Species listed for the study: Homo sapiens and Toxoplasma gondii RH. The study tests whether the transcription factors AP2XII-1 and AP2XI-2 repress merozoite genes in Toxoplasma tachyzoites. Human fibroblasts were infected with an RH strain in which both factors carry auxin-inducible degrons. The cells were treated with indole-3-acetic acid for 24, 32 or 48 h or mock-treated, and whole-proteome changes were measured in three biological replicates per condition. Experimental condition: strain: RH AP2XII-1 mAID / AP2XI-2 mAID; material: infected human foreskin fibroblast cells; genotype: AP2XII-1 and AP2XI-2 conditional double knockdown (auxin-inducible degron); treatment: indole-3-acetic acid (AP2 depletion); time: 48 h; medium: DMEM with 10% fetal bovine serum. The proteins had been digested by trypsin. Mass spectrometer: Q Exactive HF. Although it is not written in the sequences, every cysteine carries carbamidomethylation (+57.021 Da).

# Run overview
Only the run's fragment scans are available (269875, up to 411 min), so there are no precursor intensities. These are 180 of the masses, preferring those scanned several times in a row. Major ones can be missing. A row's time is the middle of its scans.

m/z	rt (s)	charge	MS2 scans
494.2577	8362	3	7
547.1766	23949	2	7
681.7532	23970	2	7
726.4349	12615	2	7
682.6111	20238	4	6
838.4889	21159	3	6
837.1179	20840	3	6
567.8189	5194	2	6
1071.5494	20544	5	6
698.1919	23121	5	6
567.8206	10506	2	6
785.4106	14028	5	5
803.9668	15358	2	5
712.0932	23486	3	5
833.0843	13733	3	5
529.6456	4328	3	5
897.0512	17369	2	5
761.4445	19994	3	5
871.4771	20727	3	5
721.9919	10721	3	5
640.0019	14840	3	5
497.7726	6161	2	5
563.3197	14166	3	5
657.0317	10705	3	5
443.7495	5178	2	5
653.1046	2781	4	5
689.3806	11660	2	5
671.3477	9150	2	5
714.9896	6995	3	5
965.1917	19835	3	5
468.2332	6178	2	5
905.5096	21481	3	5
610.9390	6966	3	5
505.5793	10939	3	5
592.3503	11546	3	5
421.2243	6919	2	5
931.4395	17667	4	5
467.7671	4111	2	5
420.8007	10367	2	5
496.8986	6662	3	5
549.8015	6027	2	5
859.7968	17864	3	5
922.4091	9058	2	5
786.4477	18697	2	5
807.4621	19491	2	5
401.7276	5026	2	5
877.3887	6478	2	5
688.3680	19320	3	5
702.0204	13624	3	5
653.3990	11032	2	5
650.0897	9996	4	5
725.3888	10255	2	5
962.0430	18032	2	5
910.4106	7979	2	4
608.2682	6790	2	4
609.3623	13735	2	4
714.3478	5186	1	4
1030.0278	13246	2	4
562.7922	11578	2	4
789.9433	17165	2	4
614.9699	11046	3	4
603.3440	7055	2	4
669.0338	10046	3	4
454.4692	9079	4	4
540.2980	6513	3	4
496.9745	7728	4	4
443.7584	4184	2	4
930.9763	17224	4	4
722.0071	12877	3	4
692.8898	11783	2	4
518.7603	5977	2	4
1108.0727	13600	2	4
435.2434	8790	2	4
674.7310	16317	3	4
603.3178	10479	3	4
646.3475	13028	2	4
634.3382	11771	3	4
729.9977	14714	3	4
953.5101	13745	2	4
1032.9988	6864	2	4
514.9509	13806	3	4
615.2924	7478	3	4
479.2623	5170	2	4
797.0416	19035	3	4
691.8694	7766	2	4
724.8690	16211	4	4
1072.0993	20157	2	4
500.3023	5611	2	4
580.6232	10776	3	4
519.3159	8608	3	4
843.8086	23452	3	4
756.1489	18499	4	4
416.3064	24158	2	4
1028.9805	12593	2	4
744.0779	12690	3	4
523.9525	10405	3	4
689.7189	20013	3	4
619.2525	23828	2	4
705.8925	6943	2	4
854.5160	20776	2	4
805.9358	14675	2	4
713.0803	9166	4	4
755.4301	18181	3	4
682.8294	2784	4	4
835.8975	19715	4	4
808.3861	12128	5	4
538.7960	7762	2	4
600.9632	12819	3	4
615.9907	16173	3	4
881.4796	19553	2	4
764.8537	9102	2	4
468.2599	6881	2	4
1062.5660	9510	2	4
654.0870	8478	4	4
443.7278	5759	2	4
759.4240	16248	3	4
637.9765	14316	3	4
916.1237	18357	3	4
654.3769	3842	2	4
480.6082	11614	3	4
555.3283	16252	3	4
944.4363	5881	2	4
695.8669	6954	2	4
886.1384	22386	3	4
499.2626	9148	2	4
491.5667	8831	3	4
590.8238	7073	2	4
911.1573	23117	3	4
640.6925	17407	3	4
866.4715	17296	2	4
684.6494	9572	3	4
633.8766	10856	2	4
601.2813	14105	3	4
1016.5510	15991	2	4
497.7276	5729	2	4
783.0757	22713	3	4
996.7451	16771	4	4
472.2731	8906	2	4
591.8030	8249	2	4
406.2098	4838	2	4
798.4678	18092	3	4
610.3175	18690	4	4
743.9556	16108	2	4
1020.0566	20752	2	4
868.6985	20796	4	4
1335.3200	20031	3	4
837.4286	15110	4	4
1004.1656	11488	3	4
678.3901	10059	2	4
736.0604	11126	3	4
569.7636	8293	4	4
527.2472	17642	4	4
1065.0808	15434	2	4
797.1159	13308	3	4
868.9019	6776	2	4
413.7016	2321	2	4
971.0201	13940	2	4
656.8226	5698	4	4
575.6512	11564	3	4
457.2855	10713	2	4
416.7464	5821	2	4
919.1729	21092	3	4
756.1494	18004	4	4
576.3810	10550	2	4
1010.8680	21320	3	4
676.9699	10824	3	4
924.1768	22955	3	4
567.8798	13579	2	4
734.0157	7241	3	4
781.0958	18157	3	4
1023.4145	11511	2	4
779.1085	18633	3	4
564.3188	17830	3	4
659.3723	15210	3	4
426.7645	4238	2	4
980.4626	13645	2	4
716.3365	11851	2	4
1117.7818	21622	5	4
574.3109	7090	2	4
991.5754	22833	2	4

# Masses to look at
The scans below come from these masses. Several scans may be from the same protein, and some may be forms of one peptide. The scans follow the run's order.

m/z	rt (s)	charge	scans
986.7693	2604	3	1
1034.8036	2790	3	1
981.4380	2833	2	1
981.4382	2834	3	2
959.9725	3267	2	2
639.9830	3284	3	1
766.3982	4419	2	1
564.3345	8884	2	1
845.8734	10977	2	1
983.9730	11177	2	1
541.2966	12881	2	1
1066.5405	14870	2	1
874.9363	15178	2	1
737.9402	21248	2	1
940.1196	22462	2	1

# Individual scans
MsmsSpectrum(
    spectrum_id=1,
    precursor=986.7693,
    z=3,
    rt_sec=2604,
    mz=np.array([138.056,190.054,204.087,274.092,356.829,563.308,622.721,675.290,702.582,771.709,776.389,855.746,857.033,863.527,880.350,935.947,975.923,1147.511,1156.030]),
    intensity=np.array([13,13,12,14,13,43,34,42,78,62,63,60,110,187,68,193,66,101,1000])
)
Labelled peaks: 190.054 b1, 776.389 y7, 935.947 y17(2+), 1147.511 y11-NH3, 1156.030 y22(2+)
Sequence: (ac)-M(ox)ENNTPNGGDRPQHTSASTESQETGVR (0.60)

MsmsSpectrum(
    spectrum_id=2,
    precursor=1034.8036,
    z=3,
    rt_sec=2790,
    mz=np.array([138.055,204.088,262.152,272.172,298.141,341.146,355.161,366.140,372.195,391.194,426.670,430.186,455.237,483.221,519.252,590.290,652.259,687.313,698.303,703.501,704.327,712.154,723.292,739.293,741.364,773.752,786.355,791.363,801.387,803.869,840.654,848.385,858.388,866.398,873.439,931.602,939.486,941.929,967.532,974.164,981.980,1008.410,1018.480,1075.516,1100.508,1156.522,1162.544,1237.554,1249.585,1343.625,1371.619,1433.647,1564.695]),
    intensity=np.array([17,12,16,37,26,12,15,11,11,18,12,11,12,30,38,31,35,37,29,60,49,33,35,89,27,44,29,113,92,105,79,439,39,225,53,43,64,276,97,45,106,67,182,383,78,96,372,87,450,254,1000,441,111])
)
Labelled peaks: 262.152 y2, 298.141 int. PAE, 341.146 b4-H2O, 355.161 int. PAEG, 391.194 y3, 430.186 b5, 483.221 int. PAEGQ, 519.252 y5, 590.290 y6, 687.313 y7-NH3, 704.327 y7, 791.363 y8, 801.387 b9, 848.385 y9, 866.398 y19(2+), 1018.480 y11, 1075.516 y12, 1156.522 b12, 1162.544 y13, 1249.585 y14, 1343.625 a14, 1371.619 b14
Sequence: EAASASGARPEESQPAEGQSSGGLGSNAGAESR (0.90)

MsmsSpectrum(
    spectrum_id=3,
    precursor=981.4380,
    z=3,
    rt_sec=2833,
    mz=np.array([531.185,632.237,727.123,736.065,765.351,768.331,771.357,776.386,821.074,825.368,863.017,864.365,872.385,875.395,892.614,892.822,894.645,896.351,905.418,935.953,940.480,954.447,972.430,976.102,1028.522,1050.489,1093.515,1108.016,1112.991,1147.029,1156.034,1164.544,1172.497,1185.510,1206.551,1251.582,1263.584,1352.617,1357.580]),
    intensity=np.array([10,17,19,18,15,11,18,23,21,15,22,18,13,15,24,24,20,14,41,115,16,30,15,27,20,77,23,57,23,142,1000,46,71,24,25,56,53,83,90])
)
Labelled peaks: 531.185 b4, 632.237 b5, 776.386 y7, 905.418 y8, 935.953 y17(2+), 1050.489 y20(2+), 1093.515 y10, 1147.029 y22-H2O(2+), 1156.034 y22(2+), 1164.544 y11, 1206.551 y23(2+), 1251.582 y12, 1263.584 y24(2+), 1352.617 y13
Sequence: (ac)-MENNTPNGGDRPQHTSASTESQETGVR (0.90)

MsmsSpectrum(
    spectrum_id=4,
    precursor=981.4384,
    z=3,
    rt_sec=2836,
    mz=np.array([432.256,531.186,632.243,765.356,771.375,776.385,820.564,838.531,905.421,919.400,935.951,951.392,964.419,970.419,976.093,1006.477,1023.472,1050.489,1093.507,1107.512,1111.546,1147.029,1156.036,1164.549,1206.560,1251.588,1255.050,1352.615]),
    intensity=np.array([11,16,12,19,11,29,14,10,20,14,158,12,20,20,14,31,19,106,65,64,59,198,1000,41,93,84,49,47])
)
Same precursor as scan 3 and at about the same time. Shared peaks include that scan's y10, y11, y12, y13, y17(2+), y20(2+), y22(2+) and y23(2+).
Labelled peaks: 432.256 y4, 531.186 b4, 632.243 b5, 776.385 y7, 905.421 y8, 935.951 y17(2+), 1006.477 y9, 1050.489 y20(2+), 1093.507 y10, 1107.512 y21(2+), 1147.029 y22-H2O(2+), 1156.036 y22(2+), 1164.549 y11, 1206.560 y23(2+), 1251.588 y12, 1255.050 y24-NH3(2+), 1352.615 y13
Sequence: (ac)-MENNTPNGGDRPQHTSASTESQETGVR (0.99)

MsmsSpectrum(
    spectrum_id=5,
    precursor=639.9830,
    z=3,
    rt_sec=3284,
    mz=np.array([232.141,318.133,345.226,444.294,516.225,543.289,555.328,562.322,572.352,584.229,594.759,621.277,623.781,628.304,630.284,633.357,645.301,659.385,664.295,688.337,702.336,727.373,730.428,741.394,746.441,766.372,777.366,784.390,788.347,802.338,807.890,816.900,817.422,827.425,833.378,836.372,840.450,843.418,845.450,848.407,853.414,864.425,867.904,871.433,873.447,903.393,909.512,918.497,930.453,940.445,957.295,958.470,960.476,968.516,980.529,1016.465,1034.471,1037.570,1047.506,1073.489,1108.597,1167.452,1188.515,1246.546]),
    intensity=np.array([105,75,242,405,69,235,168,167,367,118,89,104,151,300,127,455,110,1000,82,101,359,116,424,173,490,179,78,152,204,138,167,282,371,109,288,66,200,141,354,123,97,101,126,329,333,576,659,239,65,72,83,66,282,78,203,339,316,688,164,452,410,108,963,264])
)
Labelled peaks: 232.141 y2, 345.226 y3, 444.294 y4, 543.289 b5, 555.328 y5-NH3, 572.352 y5, 594.759 b12(2+), 621.277 b13-H2O(2+), 630.284 b13(2+), 659.385 y6, 688.337 y14(2+), 727.373 b7, 730.428 y7, 766.372 y15(2+), 784.390 b8, 807.890 y16-H2O(2+), 816.900 y16(2+), 827.425 y8-H2O, 845.450 y8, 853.414 b9-H2O, 864.425 y17-H2O(2+), 871.433 b9, 873.447 y17(2+), 940.445 b10-H2O, 958.470 b10, 960.476 y9, 1047.506 y10, 1073.489 b11, 1188.515 b12
Sequence: GDLTRPSGSSDDASQVLGR (0.99)
Likely also present: ATAGAYIASQTVK (2+), giving 562.322 y5, 633.357 y6, 746.441 y7, 909.512 y8, 1037.570 y10, 1108.597 y11

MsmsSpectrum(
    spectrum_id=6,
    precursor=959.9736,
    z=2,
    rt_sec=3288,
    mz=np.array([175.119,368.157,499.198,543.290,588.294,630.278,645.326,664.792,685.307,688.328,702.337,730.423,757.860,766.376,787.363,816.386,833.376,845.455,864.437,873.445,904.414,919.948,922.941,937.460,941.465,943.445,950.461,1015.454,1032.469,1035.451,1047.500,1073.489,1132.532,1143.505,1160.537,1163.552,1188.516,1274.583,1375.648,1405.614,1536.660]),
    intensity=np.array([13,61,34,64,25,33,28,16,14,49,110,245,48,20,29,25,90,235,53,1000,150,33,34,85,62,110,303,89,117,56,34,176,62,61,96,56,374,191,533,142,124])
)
Labelled peaks: 175.119 y1, 543.290 b5, 630.278 b13(2+), 664.792 b14-H2O(2+), 688.328 y14(2+), 730.423 y7, 757.860 y15-NH3(2+), 766.376 y15(2+), 787.363 b16(2+), 845.455 y8, 864.437 y17-H2O(2+), 873.445 y17(2+), 943.445 y9-NH3, 950.461 precursor-H2O(2+), 1047.500 y10, 1073.489 b11, 1188.516 b12, 1375.648 y14
Sequence: GDLTRPSGSSDDASQVLGR via the M+1 peak (0.99)

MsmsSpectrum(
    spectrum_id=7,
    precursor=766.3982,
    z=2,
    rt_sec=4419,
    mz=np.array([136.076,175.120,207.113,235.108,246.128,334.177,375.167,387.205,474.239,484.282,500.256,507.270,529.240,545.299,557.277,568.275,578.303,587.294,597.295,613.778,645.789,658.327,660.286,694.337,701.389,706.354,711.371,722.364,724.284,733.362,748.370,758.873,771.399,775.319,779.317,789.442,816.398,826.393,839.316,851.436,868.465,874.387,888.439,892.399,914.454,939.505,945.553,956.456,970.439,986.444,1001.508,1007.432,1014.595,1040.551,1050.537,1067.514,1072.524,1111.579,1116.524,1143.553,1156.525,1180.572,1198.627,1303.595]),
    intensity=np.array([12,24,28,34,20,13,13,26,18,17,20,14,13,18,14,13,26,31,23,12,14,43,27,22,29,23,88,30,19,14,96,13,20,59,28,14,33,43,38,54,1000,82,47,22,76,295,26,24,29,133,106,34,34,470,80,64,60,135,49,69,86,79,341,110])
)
Labelled peaks: 175.120 y1, 207.113 a2, 235.108 b2, 334.177 b3, 474.239 b5-H2O, 500.256 y5, 587.294 y6, 658.327 y7, 851.436 y9-NH3, 868.465 y9, 939.505 y10, 1040.551 y11, 1111.579 y12, 1198.627 y13
Sequence: SFVSATAPLASGGNPR (0.99)
Likely also present: VQFGICDGPEPSPK (2+), giving 711.371 y7, 826.393 y8, 1156.525 y11, 1303.595 y12

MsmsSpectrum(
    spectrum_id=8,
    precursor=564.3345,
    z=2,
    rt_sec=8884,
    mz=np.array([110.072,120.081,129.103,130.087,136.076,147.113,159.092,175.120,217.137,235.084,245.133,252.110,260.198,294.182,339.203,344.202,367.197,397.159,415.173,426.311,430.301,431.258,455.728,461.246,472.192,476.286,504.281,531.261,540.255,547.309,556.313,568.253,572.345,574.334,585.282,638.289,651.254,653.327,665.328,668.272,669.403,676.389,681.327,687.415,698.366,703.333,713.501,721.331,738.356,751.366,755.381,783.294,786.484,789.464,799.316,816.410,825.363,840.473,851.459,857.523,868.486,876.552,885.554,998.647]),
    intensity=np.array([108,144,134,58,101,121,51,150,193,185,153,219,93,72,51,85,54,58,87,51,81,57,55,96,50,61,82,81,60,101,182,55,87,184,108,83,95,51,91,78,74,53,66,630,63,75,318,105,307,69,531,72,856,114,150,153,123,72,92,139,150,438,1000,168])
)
Labelled peaks: 110.072 imm H, 129.103 y1-H2O, 130.087 y1-NH3, 136.076 imm Y, 147.113 y1, 235.084 b2-NH3, 252.110 b2, 260.198 y2, 397.159 b3-H2O, 415.173 b3, 430.301 y4, 472.192 b4, 568.253 b5-NH3, 585.282 b5, 681.327 b6-NH3, 698.366 b6, 713.501 y7, 738.356 b7-NH3, 755.381 b7, 876.552 y8
Sequence: NHYGLLGILK (0.99)

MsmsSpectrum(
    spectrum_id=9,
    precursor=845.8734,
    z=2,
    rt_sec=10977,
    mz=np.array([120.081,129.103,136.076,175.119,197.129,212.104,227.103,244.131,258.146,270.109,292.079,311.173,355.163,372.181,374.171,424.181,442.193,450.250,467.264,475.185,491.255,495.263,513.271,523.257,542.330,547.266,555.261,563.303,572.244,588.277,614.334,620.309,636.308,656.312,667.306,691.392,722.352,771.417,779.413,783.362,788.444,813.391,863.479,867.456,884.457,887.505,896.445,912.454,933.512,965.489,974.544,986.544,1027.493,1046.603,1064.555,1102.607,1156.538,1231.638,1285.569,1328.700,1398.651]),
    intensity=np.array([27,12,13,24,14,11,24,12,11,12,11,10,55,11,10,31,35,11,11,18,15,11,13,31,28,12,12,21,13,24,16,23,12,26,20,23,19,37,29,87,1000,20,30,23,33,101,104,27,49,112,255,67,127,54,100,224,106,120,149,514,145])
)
Labelled peaks: 136.076 imm Y, 175.119 y1, 292.079 b2, 491.255 y4, 620.309 y5, 783.362 y6, 896.445 y7, 1027.493 y8, 1156.538 y9, 1285.569 y10, 1398.651 y11
Sequence: MCLEEMLYETSQR via the M+1 peak (0.99)

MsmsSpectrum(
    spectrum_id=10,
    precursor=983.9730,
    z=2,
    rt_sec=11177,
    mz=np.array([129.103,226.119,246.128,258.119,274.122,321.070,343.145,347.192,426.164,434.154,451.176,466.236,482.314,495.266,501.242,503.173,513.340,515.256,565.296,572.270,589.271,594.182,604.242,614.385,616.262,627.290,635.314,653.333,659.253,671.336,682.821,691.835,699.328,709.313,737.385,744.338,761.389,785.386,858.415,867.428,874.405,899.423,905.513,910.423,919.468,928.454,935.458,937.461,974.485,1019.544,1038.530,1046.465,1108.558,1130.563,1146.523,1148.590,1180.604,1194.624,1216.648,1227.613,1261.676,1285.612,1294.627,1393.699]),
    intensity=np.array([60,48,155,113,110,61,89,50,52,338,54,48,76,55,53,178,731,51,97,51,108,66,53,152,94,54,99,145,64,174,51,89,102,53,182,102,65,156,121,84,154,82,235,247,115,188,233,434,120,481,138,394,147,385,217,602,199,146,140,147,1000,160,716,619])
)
Labelled peaks: no ion series assigned
Sequence: unknown
Some peaks fit a peptide that may have been co-isolated: CLCCILENYQTPLGVK (2+), giving 274.122 b2, 434.154 b3, 513.340 y5, 594.182 b4, 614.385 y6, 905.513 y8, 1148.590 y10, 1261.676 y11

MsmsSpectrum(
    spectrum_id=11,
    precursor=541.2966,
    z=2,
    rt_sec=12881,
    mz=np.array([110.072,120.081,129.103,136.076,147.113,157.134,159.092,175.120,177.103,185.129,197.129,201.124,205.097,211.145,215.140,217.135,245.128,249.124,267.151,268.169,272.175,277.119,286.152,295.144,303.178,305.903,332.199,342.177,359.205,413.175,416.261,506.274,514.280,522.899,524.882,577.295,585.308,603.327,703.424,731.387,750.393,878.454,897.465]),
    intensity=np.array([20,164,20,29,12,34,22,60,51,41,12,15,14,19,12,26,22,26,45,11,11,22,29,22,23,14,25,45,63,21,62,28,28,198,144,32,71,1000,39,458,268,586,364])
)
Labelled peaks: 120.081 imm F, 157.134 a2, 175.120 y1, 185.129 b2, 245.128 y2-NH3, 267.151 int. FF-CO, 295.144 int. FF, 332.199 b3, 342.177 y3-NH3, 359.205 y3, 506.274 y4, 603.327 y5, 750.393 y6, 897.465 y7
Sequence: ALFFPFPSR (0.99)

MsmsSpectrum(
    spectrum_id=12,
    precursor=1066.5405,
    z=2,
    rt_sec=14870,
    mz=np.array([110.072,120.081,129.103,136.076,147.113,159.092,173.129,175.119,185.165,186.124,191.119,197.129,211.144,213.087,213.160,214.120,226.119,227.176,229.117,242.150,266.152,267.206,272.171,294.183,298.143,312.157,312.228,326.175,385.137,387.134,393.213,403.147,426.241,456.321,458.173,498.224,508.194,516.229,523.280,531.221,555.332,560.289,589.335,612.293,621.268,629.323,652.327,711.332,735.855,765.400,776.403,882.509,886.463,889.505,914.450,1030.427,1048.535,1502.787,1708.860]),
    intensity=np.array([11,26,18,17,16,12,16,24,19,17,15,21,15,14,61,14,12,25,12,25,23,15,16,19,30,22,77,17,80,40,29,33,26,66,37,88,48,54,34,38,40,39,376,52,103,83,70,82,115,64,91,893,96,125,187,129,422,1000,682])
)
Labelled peaks: 120.081 imm F, 129.103 y1-H2O, 136.076 imm Y, 147.113 y1, 197.129 int. PV, 211.144 int. LP, 227.176 int. LL, 294.183 y2, 385.137 b4-H2O, 403.147 b4, 498.224 b5-H2O, 516.229 b5, 589.335 y5, 621.268 int. PSCYL, 629.323 b6, 882.509 y8, 1502.787 y13
Sequence: DAESLLPSCYLPPVPPTFK via the M+1 peak (0.90)

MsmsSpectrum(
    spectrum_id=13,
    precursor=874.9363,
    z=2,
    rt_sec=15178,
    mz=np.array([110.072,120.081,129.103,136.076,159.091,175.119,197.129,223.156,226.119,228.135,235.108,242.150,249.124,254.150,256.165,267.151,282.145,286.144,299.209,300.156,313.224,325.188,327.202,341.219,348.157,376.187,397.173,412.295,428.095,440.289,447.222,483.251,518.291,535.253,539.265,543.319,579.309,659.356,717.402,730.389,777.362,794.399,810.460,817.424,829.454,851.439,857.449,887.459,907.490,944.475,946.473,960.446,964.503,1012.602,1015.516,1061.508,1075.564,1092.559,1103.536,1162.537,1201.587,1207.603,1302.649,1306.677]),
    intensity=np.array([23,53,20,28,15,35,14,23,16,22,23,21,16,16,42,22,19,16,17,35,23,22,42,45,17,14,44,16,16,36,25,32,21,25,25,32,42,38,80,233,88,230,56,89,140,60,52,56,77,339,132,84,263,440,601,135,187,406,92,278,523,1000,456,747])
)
Labelled peaks: 120.081 imm F, 159.091 imm W, 175.119 y1, 282.145 b3-H2O, 300.156 b3, 376.187 int. DLF, 447.222 b4, 659.356 y6, 730.389 y7, 829.454 y8, 944.475 y9, 1015.516 y10, 1201.587 y11, 1302.649 y12
Sequence: ADLFTWADVAELNAGR (0.99)
Likely also present: VVGALVDQGIFEELTR (2+), giving 256.165 b3, 327.202 b4, 440.289 b5, 518.291 y4, 907.490 y7, 1207.603 y10

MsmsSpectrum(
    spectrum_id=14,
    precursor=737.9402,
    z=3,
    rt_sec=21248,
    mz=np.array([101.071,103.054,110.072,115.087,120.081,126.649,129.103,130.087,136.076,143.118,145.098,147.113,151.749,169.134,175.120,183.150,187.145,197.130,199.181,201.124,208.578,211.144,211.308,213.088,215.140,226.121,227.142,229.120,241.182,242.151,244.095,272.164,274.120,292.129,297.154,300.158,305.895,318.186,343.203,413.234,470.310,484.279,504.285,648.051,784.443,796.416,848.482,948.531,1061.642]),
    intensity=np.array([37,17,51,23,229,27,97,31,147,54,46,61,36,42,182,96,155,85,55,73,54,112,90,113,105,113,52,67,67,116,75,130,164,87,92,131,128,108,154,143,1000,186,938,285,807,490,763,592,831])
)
Labelled peaks: no ion series assigned
Sequence: none found

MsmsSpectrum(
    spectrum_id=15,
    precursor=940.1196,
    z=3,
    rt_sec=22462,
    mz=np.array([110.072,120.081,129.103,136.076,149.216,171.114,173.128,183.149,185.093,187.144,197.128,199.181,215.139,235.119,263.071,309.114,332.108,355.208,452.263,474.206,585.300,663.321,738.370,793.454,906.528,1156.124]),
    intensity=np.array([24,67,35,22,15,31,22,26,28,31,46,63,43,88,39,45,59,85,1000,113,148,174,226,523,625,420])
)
Labelled peaks: 110.072 imm H, 120.081 imm F, 129.103 y1-H2O, 171.114 int. GL, 187.144 int. TL-CO, 197.128 int. TL-H2O, 215.139 int. TL, 235.119 int. PH, 332.108 b3, 355.208 y3, 452.263 y4, 793.454 y7
Sequence: TDDGLGSGDASFGM(ox)TLEEILEVIPHAK (0.60)

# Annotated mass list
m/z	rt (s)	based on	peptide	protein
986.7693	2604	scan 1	(ac)-M(ox)ENNTPNGGDRPQHTSASTESQETGVR (uncertain)	NOT2 / NOT3 / NOT5 family domain-containing protein (B9QBV0), if the peptide is right
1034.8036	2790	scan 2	EAASASGARPEESQPAEGQSSGGLGSNAGAESR	Tbc domain,related protein (V4Z3P9)
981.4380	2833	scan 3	(ac)-MENNTPNGGDRPQHTSASTESQETGVR	NOT2 / NOT3 / NOT5 family domain-containing protein (B9QBV0)
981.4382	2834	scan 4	(ac)-MENNTPNGGDRPQHTSASTESQETGVR	NOT2 / NOT3 / NOT5 family domain-containing protein (B9QBV0)
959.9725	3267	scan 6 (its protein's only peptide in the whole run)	GDLTRPSGSSDDASQVLGR via the M+1 peak	Proline-rich protein (B9QPW5) (rests on one peptide)
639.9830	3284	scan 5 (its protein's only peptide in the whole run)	GDLTRPSGSSDDASQVLGR	Proline-rich protein (B9QPW5) (rests on one peptide)
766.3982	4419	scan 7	SFVSATAPLASGGNPR	Phosphoglycerate mutase domain-containing protein (V4ZM04)
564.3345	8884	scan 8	NHYGLLGILK	NOT2 / NOT3 / NOT5 family domain-containing protein (B9QBV0)
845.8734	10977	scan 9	MCLEEMLYETSQR via the M+1 peak	NOT2 / NOT3 / NOT5 family domain-containing protein (B9QBV0)
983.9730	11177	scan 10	unassigned	-
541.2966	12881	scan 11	ALFFPFPSR	Phosphoglycerate mutase domain-containing protein (V4ZM04)
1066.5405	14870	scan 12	DAESLLPSCYLPPVPPTFK via the M+1 peak	NOT2 / NOT3 / NOT5 family domain-containing protein (B9QBV0)
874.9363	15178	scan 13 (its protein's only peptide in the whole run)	ADLFTWADVAELNAGR	Glycerophosphodiester phosphodiesterase family protein (B9QNZ2) (rests on one peptide)
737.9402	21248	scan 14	unassigned	-
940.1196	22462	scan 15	TDDGLGSGDASFGM(ox)TLEEILEVIPHAK (uncertain)	Phosphoglycerate mutase domain-containing protein (V4ZM04), if the peptide is right

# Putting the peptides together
- Scans 3, 4, 8, 9 and 12: 4 peptides of NOT2 / NOT3 / NOT5 family domain-containing protein (BN1205_077300, B9QBV0, Toxoplasma gondii). These scans cover residues 1-27, 104-116, 123-132 and 179-197 of its 499 residues. Scan 1 may belong here too.
- Scans 7 and 11: 2 peptides of Phosphoglycerate mutase domain-containing protein (BN1205_044500, V4ZM04, Toxoplasma gondii). These scans cover residues 45-60 and 497-505 of its 673 residues. Scan 15 may belong here too.